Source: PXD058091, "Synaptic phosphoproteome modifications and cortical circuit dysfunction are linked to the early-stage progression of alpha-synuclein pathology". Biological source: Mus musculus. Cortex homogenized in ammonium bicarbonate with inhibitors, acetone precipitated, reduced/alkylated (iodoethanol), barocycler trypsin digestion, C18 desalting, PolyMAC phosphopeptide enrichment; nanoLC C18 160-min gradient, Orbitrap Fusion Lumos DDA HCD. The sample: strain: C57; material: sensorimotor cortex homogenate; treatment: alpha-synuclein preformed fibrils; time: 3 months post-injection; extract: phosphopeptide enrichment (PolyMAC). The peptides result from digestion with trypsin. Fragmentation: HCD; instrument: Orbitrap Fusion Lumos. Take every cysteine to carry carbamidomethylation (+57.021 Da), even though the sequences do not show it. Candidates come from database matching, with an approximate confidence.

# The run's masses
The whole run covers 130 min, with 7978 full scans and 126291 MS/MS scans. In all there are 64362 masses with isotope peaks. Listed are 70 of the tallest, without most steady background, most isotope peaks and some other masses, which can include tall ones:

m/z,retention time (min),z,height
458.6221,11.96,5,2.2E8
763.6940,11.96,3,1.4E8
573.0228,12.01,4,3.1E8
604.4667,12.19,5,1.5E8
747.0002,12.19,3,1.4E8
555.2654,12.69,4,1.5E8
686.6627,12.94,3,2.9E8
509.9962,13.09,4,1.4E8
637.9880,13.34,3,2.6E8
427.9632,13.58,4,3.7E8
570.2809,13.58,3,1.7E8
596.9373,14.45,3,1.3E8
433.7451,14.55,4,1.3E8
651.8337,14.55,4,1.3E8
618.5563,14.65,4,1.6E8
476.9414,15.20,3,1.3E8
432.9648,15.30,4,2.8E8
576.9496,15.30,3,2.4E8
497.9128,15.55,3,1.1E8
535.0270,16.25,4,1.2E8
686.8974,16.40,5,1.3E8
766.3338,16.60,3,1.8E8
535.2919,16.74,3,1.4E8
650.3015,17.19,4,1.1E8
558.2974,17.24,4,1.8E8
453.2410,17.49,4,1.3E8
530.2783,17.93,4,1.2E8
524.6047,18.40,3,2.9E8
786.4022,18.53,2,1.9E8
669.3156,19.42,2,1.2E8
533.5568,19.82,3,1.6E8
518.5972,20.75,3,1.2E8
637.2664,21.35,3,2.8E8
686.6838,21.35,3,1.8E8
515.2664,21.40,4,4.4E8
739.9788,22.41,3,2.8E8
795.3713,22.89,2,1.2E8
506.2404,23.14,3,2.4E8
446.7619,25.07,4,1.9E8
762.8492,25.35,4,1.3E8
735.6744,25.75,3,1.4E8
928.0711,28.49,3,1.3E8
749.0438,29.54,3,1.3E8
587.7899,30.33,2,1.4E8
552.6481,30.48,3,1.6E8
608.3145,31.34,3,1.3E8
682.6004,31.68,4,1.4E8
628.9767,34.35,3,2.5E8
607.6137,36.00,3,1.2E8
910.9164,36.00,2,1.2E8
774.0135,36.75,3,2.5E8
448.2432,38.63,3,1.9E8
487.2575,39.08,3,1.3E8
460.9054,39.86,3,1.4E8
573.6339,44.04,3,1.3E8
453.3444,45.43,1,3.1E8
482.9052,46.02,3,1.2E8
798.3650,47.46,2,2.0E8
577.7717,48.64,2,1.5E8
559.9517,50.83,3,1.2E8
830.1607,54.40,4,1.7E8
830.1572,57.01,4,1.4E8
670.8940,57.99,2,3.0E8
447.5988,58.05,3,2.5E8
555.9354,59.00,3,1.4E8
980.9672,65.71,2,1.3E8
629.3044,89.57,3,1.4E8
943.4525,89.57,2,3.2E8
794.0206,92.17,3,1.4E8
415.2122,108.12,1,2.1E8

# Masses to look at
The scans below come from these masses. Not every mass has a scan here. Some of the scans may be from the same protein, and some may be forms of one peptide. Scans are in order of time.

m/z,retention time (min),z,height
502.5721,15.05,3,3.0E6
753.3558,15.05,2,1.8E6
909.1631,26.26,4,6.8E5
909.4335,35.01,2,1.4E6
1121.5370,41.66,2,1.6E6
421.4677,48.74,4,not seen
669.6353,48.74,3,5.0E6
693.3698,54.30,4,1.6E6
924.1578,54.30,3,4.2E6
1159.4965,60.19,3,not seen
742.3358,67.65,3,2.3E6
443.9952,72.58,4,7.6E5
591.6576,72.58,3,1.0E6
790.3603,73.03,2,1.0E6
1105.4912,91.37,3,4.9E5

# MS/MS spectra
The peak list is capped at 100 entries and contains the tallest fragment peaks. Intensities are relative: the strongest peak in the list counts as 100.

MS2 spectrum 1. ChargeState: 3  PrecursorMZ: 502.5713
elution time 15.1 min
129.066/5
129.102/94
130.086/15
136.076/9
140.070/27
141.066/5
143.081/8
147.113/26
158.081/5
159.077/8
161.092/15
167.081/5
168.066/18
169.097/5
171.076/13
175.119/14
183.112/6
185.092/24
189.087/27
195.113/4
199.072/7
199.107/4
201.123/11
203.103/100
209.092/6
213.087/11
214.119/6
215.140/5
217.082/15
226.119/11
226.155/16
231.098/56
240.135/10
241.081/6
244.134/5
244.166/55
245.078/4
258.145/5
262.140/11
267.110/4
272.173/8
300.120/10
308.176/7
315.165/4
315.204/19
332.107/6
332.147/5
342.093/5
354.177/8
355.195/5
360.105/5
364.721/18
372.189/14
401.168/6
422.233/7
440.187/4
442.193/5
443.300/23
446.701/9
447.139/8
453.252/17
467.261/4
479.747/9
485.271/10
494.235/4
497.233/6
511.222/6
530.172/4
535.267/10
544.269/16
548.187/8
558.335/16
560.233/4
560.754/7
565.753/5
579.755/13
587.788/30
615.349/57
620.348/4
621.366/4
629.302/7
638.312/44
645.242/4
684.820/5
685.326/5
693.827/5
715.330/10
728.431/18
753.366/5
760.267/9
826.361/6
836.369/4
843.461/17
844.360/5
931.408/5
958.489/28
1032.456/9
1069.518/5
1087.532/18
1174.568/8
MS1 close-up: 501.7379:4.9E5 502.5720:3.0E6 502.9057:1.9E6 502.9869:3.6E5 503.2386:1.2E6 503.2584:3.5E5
Candidate peptides:
- TETSEDDLGDKAPK [0.99]
Annotated peaks: 147.113: y1; 244.166: y2; 315.204: y3; 443.300: y4; 558.335: y5; 615.349: y6; 308.176: y6^2; 728.431: y7; 364.721: y7^2; 843.461: y8; 422.233: y8^2; 958.489: y9; 479.747: y9^2; 1087.532: y10; 544.269: y10^2; 1174.568: y11; 587.788: y11^2; 638.312: y12^2; 231.098: b2; 332.147: b3; 129.102: y1-H2O; 130.086: y1-NH3; 226.155: y2-H2O; 1069.518: y10-H2O; 535.267: y10-H2O^2; 629.302: y12-H2O^2; 693.827: y13-H2O^2; 213.087: b2-H2O; 401.168: b4-H2O; 645.242: b6-H2O; 760.267: b7-H2O; 203.103: a2; 161.092: internal TS-CO; 169.097: internal AP; 171.076: internal TS-H2O; 189.087: internal TS; 199.072: internal SE-H2O; 217.082: internal SE; 245.078: internal ED; 315.165: internal DKA; 342.093: internal EDD-H2O; 360.105: internal EDD; 372.189: internal GDKA; 447.139: internal SEDD

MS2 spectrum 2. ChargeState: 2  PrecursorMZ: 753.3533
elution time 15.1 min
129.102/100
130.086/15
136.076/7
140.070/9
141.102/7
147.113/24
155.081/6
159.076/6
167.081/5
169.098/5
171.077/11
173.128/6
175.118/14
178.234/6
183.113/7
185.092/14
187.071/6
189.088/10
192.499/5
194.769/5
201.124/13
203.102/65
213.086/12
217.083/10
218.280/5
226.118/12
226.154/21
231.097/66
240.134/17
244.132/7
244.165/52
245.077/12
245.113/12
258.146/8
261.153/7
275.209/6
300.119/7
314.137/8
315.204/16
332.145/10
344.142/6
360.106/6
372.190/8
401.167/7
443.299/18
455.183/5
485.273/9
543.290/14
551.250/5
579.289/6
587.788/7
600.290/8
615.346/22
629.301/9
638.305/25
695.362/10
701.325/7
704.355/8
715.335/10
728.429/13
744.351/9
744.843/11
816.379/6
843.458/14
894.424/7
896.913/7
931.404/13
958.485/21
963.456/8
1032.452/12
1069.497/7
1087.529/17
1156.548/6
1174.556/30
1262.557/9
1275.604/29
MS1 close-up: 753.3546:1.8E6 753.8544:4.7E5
The same neutral mass as scan 1, in a different charge state and at about the same time. Shared peaks include that scan's y6, y7, y8, y9, y10, y11, y11^2 and y12^2.
Candidate peptides:
- TETSEDDLGDKAPK [0.99]
Annotated peaks: 147.113: y1; 244.165: y2; 315.204: y3; 443.299: y4; 615.346: y6; 728.429: y7; 843.458: y8; 958.485: y9; 1087.529: y10; 1174.556: y11; 587.788: y11^2; 1275.604: y12; 638.305: y12^2; 231.097: b2; 332.145: b3; 129.102: y1-H2O; 130.086: y1-NH3; 226.154: y2-H2O; 1156.548: y11-H2O; 629.301: y12-H2O^2; 213.086: b2-H2O; 314.137: b3-H2O; 401.167: b4-H2O; 203.102: a2; 744.351: parent-H2O^2; 744.843: parent-NH3^2; 141.102: internal AP-CO; 169.098: internal AP; 171.077: internal TS-H2O; 189.088: internal TS; 217.083: internal SE; 245.077: internal ED; 360.106: internal EDD; 372.190: internal GDKA

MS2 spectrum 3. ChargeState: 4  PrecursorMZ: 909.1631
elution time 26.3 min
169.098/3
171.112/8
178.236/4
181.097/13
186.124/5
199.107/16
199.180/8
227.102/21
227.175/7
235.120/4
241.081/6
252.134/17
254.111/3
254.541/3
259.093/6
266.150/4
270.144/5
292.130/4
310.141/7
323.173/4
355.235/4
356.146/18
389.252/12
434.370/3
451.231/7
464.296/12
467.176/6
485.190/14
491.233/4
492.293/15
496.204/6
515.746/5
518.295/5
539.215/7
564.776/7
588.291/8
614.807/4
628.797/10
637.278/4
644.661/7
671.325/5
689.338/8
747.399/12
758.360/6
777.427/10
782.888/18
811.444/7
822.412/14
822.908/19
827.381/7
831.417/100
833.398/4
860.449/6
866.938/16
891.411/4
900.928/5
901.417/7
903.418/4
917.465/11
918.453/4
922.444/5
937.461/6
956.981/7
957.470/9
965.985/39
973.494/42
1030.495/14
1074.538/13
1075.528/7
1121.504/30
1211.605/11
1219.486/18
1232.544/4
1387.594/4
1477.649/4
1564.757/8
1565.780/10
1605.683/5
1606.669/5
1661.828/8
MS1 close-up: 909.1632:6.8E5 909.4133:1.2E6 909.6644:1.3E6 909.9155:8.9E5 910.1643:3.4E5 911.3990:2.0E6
Candidate peptides:
- LLQHPSTCS(ph)DPEEEPTAPPAGQHTPETQEGGKK [0.95]
Annotated peaks: 389.252: y4; 518.295: y5; 747.399: y7; 973.494: y9; 1074.538: y10; 1211.605: y11; 1564.757: y15; 782.888: y15^2; 1661.828: y16; 831.417: y16^2; 866.938: y17^2; 917.465: y18^2; 965.985: y19^2; 1030.495: y20^2; 227.175: b2; 355.235: b3; 492.293: b4; 777.427: b7; 937.461: b8; 1219.486: b10; 822.412: y16-H2O^2; 822.908: y16-NH3^2; 956.981: y19-H2O^2; 957.470: y19-NH3^2; 1121.504: b10-H3PO4; 1605.683: b14-H3PO4; 199.180: a2; 464.296: a4; 169.098: internal AP; 171.112: internal PT-CO; 181.097: internal PT-H2O; 186.124: internal GK; 199.107: internal PT; 227.102: internal PE; 235.120: internal HP; 241.081: internal EE-H2O; 252.134: internal PTA-H2O; 259.093: internal EE; 266.150: internal APP; 270.144: internal PTA; 323.173: internal PPAG; 356.146: internal PEE; 451.231: internal PPAGQ; 485.190: internal PEEE; 588.291: internal PPAGQH

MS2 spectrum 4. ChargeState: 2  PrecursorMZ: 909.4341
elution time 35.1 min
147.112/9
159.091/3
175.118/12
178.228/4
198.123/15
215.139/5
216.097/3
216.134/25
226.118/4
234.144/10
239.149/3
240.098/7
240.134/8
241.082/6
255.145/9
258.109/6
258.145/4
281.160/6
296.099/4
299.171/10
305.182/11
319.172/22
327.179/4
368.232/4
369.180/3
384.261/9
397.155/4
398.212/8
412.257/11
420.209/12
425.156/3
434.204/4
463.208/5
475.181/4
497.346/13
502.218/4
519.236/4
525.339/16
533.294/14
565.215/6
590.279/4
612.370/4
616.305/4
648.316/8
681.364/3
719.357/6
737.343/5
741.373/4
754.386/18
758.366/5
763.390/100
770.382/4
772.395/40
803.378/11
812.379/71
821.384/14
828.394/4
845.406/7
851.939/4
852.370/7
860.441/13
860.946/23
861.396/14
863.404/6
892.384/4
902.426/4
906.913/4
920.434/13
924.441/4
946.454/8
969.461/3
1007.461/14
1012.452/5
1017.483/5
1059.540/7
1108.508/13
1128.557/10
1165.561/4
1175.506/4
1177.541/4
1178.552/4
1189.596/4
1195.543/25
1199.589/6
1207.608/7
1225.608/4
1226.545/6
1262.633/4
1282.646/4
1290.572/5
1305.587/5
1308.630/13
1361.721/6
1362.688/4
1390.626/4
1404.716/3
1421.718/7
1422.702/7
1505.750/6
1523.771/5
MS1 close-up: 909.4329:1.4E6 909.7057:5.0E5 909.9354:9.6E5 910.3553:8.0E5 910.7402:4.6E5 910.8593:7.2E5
Candidate peptides:
- S(ph)KTLLSTSGGSADIDASK [0.95]
Annotated peaks: 147.112: y1; 234.144: y2; 305.182: y3; 420.209: y4; 533.294: y5; 648.316: y6; 719.357: y7; 863.404: y9; 920.434: y10; 1007.461: y11; 1108.508: y12; 1195.543: y13; 1308.630: y14; 1421.718: y15; 296.099: b2; 397.155: b3; 216.134: y2-H2O; 845.406: y9-H2O; 902.426: y10-H2O; 1177.541: y13-H2O; 1505.750: y16-NH3; 198.123: b2-H3PO4; 299.171: b3-H3PO4; 412.257: b4-H3PO4; 525.339: b5-H3PO4; 612.370: b6-H3PO4; 860.441: parent-H3PO4^2; 216.097: internal GSA; 860.946: parent-H3PO4^2 M+1; 1178.552: y13-H2O M+1

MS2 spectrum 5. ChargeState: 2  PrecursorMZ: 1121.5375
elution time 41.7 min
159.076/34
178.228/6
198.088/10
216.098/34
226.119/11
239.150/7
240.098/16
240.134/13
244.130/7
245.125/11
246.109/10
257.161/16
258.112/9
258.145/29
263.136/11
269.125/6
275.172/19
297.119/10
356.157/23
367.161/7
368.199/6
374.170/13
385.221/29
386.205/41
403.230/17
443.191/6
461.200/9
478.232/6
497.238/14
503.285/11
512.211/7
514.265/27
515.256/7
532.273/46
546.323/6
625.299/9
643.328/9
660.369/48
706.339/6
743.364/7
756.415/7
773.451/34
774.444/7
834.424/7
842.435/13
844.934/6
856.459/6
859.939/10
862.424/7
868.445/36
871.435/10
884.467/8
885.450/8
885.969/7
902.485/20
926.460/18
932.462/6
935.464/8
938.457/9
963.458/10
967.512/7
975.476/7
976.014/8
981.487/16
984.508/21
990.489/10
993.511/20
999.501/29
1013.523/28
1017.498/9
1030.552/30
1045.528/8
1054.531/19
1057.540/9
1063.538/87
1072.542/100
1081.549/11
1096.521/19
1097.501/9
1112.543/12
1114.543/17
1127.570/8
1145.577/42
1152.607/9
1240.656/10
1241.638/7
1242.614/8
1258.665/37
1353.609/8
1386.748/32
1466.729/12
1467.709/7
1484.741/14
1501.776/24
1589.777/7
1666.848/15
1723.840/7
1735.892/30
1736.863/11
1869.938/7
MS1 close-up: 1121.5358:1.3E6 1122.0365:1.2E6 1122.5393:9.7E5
Candidate peptides:
- SASQSS(ph)LDKLDQELKEQQK [0.85]
- SASQS(ph)SLDKLDQELKEQQK [0.10]
The peaks do not settle the modification site.
Annotated peaks for the leading candidate: 275.172: y2; 403.230: y3; 532.273: y4; 660.369: y5; 773.451: y6; 902.485: y7; 1030.552: y8; 1145.577: y9; 1258.665: y10; 1386.748: y11; 1501.776: y12; 159.076: b2; 246.109: b3; 374.170: b4; 461.200: b5; 257.161: y2-H2O; 258.145: y2-NH3; 385.221: y3-H2O; 386.205: y3-NH3; 514.265: y4-H2O; 1013.523: y8-NH3; 1127.570: y9-H2O; 1240.656: y10-H2O; 1241.638: y10-NH3; 885.969: y15-H3PO4^2; 993.511: y17-H3PO4^2; 356.157: b4-H2O; 443.191: b5-H2O; 999.501: b10-H3PO4; 1114.543: b11-H3PO4; 871.435: b16-H3PO4^2; 935.464: b17-H3PO4^2; 1072.542: parent-H3PO4^2; 198.088: internal SQ-H2O; 216.098: internal SQ; 244.130: internal DK

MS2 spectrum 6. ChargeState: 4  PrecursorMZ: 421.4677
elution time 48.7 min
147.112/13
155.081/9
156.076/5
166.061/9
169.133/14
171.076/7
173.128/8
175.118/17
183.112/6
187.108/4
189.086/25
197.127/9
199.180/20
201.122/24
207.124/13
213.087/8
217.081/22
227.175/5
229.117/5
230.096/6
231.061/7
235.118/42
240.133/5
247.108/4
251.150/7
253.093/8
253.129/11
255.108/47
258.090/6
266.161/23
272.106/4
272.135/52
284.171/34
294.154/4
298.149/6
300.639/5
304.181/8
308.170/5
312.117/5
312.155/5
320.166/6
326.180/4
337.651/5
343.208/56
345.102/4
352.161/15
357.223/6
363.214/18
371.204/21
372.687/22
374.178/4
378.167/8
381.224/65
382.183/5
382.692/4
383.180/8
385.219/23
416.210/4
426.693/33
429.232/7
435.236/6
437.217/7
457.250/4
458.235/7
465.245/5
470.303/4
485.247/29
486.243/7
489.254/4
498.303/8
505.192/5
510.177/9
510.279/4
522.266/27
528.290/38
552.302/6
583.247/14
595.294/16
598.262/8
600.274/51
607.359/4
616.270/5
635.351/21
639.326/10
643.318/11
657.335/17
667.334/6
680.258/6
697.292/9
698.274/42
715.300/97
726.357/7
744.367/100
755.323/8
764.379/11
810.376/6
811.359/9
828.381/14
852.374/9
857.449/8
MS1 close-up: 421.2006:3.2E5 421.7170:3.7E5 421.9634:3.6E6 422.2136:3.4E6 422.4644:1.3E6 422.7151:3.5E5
Candidate peptides:
- DVHLGLPVPCHDPAR [0.99]
Annotated peaks: 175.118: y1; 343.208: y3; 458.235: y4; 595.294: y5; 298.149: y5^2; 755.323: y6; 378.167: y6^2; 852.374: y7; 426.693: y7^2; 352.161: b3; 465.245: b4; 522.266: b5; 635.351: b6; 326.180: y3-NH3; 726.357: y13-NH3^2; 187.108: a2; 607.359: a6
Looks chimeric with: DRVNDDLISEFPHK, 4+, precursor 421.96. Ions: 147.112: y1; 272.135: b2; 284.171: y2; 371.204: b3; 381.224: y3; 485.247: b4; 528.290: y4; 600.274: b5; 657.335: y5; 715.300: b6; 744.367: y6; 828.381: b7; 857.449: y7

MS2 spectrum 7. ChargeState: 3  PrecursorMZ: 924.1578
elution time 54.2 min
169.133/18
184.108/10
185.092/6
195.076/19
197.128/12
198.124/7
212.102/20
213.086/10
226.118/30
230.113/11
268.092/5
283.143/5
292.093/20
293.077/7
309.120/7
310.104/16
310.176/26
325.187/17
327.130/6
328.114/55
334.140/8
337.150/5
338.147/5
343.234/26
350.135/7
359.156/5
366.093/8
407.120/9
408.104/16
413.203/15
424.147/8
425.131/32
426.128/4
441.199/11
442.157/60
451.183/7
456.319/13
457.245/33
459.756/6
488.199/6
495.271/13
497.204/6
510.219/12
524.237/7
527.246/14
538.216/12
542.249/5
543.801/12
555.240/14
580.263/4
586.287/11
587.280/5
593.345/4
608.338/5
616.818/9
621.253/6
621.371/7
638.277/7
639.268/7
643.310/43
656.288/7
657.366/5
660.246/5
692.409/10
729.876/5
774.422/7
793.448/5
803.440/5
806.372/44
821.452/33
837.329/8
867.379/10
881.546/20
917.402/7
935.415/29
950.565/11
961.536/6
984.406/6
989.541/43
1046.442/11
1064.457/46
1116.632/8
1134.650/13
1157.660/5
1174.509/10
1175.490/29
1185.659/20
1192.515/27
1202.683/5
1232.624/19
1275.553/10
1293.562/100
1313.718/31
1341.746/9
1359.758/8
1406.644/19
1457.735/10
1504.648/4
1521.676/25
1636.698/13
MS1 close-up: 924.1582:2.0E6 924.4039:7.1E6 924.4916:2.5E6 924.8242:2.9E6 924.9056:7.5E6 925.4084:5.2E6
Candidate peptides:
- KLLEHAEPAPVQPQPSS(ph)PQTVLPVK [0.90]
- KLLEHAEPAPVQPQPS(ph)SPQTVLPVK [0.05]
The peaks do not settle the modification site.
Annotated peaks for the leading candidate: 343.234: y3; 456.319: y4; 881.546: y8; 1232.624: y11; 616.818: y11^2; 1457.735: y13; 621.371: b5; 692.409: b6; 821.452: b7; 459.756: b8^2; 989.541: b9; 495.271: b9^2; 543.801: b10^2; 1185.659: b11; 1313.718: b12; 657.366: b12^2; 950.565: y9-H3PO4; 1134.650: y11-H3PO4; 1359.758: y13-H3PO4; 169.133: b3-H2O^2; 803.440: b7-H2O; 1157.660: a11; 325.187: internal PVQ; 338.147: internal EHA
Looks chimeric with: NPDDITQEEYGEFYK, 2+, precursor 924.41. Ions: 212.102: b2; 310.176: y2; 327.130: b3; 442.157: b4; 457.245: y3; 555.240: b5; 586.287: y4; 643.310: y5; 656.288: b6; 806.372: y6; 935.415: y7; 1064.457: y8; 1192.515: y9; 1293.562: y10; 1406.644: y11; 1521.676: y12; 1636.698: y13

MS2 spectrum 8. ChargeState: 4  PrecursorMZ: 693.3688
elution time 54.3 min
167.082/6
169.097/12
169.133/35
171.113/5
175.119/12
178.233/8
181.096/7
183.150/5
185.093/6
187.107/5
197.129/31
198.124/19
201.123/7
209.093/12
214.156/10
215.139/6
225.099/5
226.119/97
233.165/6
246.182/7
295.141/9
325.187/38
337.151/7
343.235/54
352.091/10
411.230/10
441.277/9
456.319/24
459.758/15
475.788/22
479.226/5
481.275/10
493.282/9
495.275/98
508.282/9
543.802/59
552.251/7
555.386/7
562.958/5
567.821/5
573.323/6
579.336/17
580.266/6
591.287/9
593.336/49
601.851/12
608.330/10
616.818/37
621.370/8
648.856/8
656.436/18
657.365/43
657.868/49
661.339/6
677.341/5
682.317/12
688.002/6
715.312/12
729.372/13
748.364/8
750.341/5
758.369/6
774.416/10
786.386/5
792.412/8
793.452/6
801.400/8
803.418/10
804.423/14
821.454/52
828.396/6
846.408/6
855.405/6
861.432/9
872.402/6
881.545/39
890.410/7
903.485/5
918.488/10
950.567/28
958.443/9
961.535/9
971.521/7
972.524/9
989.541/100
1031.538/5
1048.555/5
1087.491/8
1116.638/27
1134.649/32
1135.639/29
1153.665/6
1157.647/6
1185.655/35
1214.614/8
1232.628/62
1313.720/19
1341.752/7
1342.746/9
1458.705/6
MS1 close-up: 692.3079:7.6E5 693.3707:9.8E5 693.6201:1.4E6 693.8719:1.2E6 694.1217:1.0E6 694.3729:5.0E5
The same neutral mass as scan 7, at another charge and at about the same time. The peaks in common include that scan's b11, b12, b12^2, y3, y4, y8, y11 and y11^2.
Candidate peptides:
- KLLEHAEPAPVQPQPSS(ph)PQTVLPVK [0.99]
Annotated peaks: 246.182: y2; 343.235: y3; 456.319: y4; 555.386: y5; 656.436: y6; 881.545: y8; 441.277: y8^2; 1048.555: y9; 1232.628: y11; 616.818: y11^2; 729.372: y13^2; 621.370: b5; 821.454: b7; 411.230: b7^2; 459.758: b8^2; 989.541: b9; 495.275: b9^2; 543.802: b10^2; 1185.655: b11; 593.336: b11^2; 1313.720: b12; 657.365: b12^2; 1214.614: b22^2; 950.567: y9-H3PO4; 475.788: y9-H3PO4^2; 1134.649: y11-H3PO4; 169.133: b3-H2O^2; 804.423: b7-NH3; 971.521: b9-H2O; 972.524: b9-NH3; 648.856: b12-NH3^2; 793.452: a7; 167.082: internal PS-H2O; 169.097: internal PA; 185.093: internal PS; 197.129: internal PV; 198.124: internal QP-CO; 201.123: internal TV; 226.119: internal QP; 325.187: internal PVQ; 352.091: internal PSS(ph); 657.868: b12^2 M+1

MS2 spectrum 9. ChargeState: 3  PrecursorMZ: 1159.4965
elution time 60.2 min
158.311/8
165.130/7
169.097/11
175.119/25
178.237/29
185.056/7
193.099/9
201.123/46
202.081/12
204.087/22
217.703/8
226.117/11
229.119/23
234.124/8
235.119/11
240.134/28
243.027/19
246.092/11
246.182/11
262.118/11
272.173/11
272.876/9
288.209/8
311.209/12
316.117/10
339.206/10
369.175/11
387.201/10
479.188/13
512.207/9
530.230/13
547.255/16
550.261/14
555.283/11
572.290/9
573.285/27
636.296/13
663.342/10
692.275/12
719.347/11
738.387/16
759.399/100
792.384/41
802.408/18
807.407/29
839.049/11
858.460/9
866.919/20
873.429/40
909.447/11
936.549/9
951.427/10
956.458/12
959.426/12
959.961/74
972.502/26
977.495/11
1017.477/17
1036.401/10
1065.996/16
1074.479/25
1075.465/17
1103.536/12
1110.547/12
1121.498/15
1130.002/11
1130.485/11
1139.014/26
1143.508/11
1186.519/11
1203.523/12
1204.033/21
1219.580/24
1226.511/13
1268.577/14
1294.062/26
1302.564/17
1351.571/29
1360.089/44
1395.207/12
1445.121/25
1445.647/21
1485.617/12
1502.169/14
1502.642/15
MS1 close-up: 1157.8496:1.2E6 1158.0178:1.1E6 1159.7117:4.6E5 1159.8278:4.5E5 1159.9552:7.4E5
Candidate peptides:
- DLFNGLDS(ph)EEENDGEEEVRPSKDEIGSSSGR [0.99]
Annotated peaks: 175.119: y1; 550.261: y6; 663.342: y7; 792.384: y8; 1219.580: y12; 802.408: y15^2; 866.919: y16^2; 959.961: y18^2; 1017.477: y19^2; 1074.479: y20^2; 1139.014: y21^2; 1203.523: y22^2; 1351.571: y24^2; 229.119: b2; 547.255: b5; 951.427: y18-NH3^2; 1065.996: y20-NH3^2; 1130.002: y21-H2O^2; 1130.485: y21-NH3^2; 1302.564: y24-H3PO4^2; 1360.089: y25-H3PO4^2; 1445.121: y27-H3PO4^2; 1485.617: y27-NH3^2; 1502.169: y28-H3PO4^2; 530.230: b5-NH3; 1294.062: b23-H3PO4^2; 201.123: a2; 234.124: internal FN-CO; 262.118: internal FN; 316.117: internal GEE; 1204.033: y22^2 M+1

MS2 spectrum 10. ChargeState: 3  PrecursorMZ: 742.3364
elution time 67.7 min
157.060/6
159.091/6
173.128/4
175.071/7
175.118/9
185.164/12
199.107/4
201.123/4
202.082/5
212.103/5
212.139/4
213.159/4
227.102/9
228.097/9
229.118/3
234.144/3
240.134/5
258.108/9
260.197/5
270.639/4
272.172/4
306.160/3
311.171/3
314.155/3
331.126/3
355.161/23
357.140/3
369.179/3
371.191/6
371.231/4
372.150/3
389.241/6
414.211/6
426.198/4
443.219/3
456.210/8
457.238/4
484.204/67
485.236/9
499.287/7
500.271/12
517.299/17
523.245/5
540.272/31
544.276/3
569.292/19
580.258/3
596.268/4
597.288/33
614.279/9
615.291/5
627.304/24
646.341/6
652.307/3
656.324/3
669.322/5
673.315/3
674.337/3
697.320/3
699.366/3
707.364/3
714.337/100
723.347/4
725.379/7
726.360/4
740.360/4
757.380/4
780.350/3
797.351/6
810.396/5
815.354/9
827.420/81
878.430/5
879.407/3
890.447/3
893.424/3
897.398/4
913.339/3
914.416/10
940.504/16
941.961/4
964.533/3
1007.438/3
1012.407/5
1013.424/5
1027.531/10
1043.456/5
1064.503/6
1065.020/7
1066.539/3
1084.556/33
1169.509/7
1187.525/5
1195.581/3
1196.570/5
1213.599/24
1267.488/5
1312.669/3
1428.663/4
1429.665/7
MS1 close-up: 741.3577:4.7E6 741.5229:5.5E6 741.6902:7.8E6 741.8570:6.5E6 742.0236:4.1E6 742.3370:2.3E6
Candidate peptides:
- SSAGS(ph)LESNVEGSIISSPHMR [0.75]
- SS(ph)AGSLESNVEGSIISSPHMR [0.10]
- S(ph)SAGSLESNVEGSIISSPHMR [0.10]
The peaks do not settle the modification site.
Annotated peaks for the leading candidate: 175.118: y1; 306.160: y2; 443.219: y3; 540.272: y4; 270.639: y4^2; 627.304: y5; 314.155: y5^2; 714.337: y6; 827.420: y7; 414.211: y7^2; 940.504: y8; 1027.531: y9; 1084.556: y10; 1213.599: y11; 1312.669: y12; 757.380: y14^2; 878.430: y16^2; 175.071: b2; 913.339: b9; 1012.407: b10; 523.245: y4-NH3; 810.396: y7-NH3; 1066.539: y10-H2O; 1195.581: y11-H2O; 1196.570: y11-NH3; 157.060: b2-H2O; 228.097: b3-H2O; 372.150: b5-H3PO4; 485.236: b6-H3PO4; 614.279: b7-H3PO4; 815.354: b9-H3PO4; 914.416: b10-H3PO4; 1043.456: b11-H3PO4; 1187.525: b13-H3PO4; 1267.488: b13-H2O; 173.128: internal SI-CO; 201.123: internal SI; 202.082: internal SN; 229.118: internal VE; 331.126: internal ESN; 371.231: internal GSII

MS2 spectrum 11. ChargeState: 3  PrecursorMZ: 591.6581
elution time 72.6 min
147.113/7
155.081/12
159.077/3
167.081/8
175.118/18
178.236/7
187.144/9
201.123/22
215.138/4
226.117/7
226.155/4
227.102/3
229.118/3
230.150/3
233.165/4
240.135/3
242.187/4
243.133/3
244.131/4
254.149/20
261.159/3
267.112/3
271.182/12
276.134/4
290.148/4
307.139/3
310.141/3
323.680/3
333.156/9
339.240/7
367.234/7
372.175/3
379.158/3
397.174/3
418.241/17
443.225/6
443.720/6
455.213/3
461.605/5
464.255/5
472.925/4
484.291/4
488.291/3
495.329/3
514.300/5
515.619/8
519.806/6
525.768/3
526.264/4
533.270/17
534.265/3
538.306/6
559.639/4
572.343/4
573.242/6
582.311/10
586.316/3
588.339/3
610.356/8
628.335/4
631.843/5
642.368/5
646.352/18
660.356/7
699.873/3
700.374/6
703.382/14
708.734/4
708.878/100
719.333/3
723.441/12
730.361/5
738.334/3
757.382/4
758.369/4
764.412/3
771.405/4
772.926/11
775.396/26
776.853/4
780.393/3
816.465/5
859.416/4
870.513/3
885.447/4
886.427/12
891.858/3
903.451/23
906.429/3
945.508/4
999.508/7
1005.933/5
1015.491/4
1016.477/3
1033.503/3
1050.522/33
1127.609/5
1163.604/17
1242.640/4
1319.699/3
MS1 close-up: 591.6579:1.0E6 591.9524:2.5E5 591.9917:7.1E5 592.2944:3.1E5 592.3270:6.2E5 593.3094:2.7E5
Candidate peptides:
- DLKPGVLFQELDKDR [0.99]
Annotated peaks: 175.118: y1; 290.148: y2; 418.241: y3; 533.270: y4; 646.352: y5; 323.680: y5^2; 775.396: y6; 903.451: y7; 1050.522: y8; 525.768: y8^2; 1163.604: y9; 582.311: y9^2; 631.843: y10^2; 1319.699: y11; 660.356: y11^2; 708.878: y12^2; 472.925: y12^3; 772.926: y13^2; 515.619: y13^3; 229.118: b2; 610.356: b6; 723.441: b7; 870.513: b8; 1127.609: b10; 628.335: y5-H2O; 757.382: y6-H2O; 758.369: y6-NH3; 885.447: y7-H2O; 886.427: y7-NH3; 443.225: y7-H2O^2; 443.720: y7-NH3^2; 1033.503: y8-NH3; 699.873: y12-H2O^2; 700.374: y12-NH3^2; 764.412: y13-NH3^2; 201.123: a2; 155.081: internal PG; 215.138: internal EL-CO; 226.155: internal KP; 233.165: internal LF-CO; 242.187: internal LK; 243.133: internal EL; 244.131: internal DK; 254.149: internal PGV; 261.159: internal LF; 276.134: internal FQ; 339.240: internal LKP; 367.234: internal PGVL; 514.300: internal PGVLF

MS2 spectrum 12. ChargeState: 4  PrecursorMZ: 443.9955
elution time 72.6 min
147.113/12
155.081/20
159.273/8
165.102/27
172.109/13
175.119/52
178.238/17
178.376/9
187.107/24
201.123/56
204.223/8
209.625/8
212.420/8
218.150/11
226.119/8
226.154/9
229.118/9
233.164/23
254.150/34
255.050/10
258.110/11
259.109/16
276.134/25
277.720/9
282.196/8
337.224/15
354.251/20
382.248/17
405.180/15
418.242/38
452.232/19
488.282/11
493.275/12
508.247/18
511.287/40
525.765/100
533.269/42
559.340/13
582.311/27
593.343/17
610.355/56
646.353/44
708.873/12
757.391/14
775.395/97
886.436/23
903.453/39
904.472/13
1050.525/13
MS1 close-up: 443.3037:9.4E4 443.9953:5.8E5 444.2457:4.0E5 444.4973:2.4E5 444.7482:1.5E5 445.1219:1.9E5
Same neutral mass as scan 11, in a different charge state and at about the same time. Recurring here: that scan's y4, y5, y6, y7, y8, y8^2, y9^2 and y12^2.
Candidate peptides:
- DLKPGVLFQELDKDR [0.99]
Annotated peaks: 175.119: y1; 418.242: y3; 209.625: y3^2; 533.269: y4; 646.353: y5; 775.395: y6; 903.453: y7; 452.232: y7^2; 1050.525: y8; 525.765: y8^2; 582.311: y9^2; 708.873: y12^2; 229.118: b2; 511.287: b5; 610.355: b6; 757.391: y6-H2O; 886.436: y7-NH3; 493.275: b5-H2O; 201.123: a2; 155.081: internal PG; 226.154: internal KP; 254.150: internal PGV; 258.110: internal QE; 276.134: internal FQ; 382.248: internal KPGV; 405.180: internal FQE

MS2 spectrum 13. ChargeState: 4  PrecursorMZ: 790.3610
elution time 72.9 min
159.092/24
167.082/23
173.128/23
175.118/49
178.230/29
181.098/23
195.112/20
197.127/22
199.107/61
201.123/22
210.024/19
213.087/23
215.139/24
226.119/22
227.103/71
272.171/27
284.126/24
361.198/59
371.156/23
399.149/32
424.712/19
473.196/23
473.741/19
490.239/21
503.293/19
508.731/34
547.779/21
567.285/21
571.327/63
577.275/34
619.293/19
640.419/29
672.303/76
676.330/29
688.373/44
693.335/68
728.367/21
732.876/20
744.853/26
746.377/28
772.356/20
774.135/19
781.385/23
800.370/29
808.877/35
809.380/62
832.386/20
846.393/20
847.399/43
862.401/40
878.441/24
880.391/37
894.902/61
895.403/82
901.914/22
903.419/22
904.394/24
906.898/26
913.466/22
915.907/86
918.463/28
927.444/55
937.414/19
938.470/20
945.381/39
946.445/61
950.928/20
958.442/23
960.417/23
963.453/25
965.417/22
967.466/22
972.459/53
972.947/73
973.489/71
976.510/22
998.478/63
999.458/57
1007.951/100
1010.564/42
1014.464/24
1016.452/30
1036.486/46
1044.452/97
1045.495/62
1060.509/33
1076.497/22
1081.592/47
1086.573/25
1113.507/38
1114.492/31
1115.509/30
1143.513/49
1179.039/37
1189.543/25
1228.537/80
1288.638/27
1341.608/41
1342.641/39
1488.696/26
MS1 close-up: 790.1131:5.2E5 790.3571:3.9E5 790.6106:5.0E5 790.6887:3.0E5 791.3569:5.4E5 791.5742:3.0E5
Candidate peptides:
- AALSHSGS(ph)PGVVPEGN(deam)GAFLDDAHNVSEWR as its M+1 isotope [0.90]
Annotated peaks: 175.118: y1; 361.198: y2; 490.239: y3; 577.275: y4; 676.330: y5; 927.444: y7; 998.478: y8; 1113.507: y9; 1228.537: y10; 1341.608: y11; 1488.696: y12; 744.853: y12^2; 808.877: y14^2; 894.902: y16^2; 1007.951: y18^2; 672.303: y18^3; 567.285: b6; 945.381: b10; 473.196: b10^2; 1044.452: b11; 1143.513: b12; 800.370: y14-NH3^2; 693.335: b8-H3PO4; 847.399: b10-H3PO4; 473.741: b11-H3PO4^2; 1016.452: a11; 284.126: internal PEG; 399.149: internal PEGN(deam); 159.092: Imm-W; 809.380: y14^2 M+1; 895.403: y16^2 M+1

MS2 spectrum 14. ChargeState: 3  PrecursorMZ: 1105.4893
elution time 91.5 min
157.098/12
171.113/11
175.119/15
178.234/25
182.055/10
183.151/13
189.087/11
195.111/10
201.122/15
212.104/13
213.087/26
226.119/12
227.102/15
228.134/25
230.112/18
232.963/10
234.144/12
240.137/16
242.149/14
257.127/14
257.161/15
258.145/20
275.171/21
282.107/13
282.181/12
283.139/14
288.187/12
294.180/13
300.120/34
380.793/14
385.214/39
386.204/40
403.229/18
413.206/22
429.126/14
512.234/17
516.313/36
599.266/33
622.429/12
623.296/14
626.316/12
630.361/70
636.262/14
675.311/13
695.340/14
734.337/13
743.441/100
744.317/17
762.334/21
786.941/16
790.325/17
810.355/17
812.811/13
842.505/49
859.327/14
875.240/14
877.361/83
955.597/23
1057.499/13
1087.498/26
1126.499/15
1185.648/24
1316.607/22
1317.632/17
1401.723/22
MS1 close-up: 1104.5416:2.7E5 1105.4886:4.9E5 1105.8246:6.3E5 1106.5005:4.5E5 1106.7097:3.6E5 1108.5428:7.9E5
Candidate peptides:
- SPDLGEYDPLTQADS(ph)DESEDDLVLNLQQK [0.80]
- SPDLGEYDPLT(ph)QADSDESEDDLVLNLQQK [0.10]
- SPDLGEYDPLTQADSDES(ph)EDDLVLNLQQK [0.05]
The peaks do not settle the modification site.
Annotated peaks for the leading candidate: 275.171: y2; 403.229: y3; 516.313: y4; 630.361: y5; 743.441: y6; 842.505: y7; 955.597: y8; 1185.648: y10; 1401.723: y12; 300.120: b3; 413.206: b4; 599.266: b6; 762.334: b7; 877.361: b8; 1087.498: b10; 1316.607: b12; 257.161: y2-H2O; 258.145: y2-NH3; 386.204: y3-NH3; 282.107: b3-H2O; 744.317: b7-H2O; 157.098: a2; 734.337: a7; 171.113: internal LG; 212.104: internal TQ-H2O; 213.087: internal PD; 228.134: internal LN; 230.112: internal TQ; 242.149: internal LQ; 257.127: internal QQ; 512.234: internal PDLGE; 626.316: internal PLTQAD

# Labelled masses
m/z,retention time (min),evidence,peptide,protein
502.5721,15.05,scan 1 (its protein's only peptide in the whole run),TETSEDDLGDKAPK,Reep2 (rests on one peptide)
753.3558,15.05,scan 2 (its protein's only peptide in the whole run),TETSEDDLGDKAPK,Reep2 (rests on one peptide)
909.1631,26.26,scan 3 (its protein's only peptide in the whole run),LLQHPSTCS(ph)DPEEEPTAPPAGQHTPETQEGGKK,Abl2 (rests on one peptide)
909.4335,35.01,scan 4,S(ph)KTLLSTSGGSADIDASK,Lrrc8b
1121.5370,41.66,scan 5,SASQSS(ph)LDKLDQELKEQQK (site uncertain),Spag9
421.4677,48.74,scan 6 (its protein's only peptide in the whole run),DVHLGLPVPCHDPAR,Ufsp1 (rests on one peptide)
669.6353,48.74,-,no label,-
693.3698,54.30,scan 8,KLLEHAEPAPVQPQPSS(ph)PQTVLPVK,Ube3b
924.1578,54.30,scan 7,KLLEHAEPAPVQPQPSS(ph)PQTVLPVK (site uncertain),Ube3b
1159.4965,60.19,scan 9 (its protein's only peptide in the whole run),DLFNGLDS(ph)EEENDGEEEVRPSKDEIGSSSGR,Lysmd1 (rests on one peptide)
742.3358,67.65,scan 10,SSAGS(ph)LESNVEGSIISSPHMR (site uncertain),Iqsec1
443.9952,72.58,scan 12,DLKPGVLFQELDKDR,Ube3b
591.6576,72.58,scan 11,DLKPGVLFQELDKDR,Ube3b
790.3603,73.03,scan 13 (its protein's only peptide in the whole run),AALSHSGS(ph)PGVVPEGN(deam)GAFLDDAHNVSEWR as its M+1 isotope,Vps13d (rests on one peptide)
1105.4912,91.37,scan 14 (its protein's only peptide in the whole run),SPDLGEYDPLTQADS(ph)DESEDDLVLNLQQK (site uncertain),Fam234b (rests on one peptide)

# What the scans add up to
- Scans 7, 8, 11 and 12: 2 peptides of Ubiquitin-protein ligase E3B (Ube3b, Q9ES34). These scans cover residues 405-429 and 622-636 of its 1070 residues.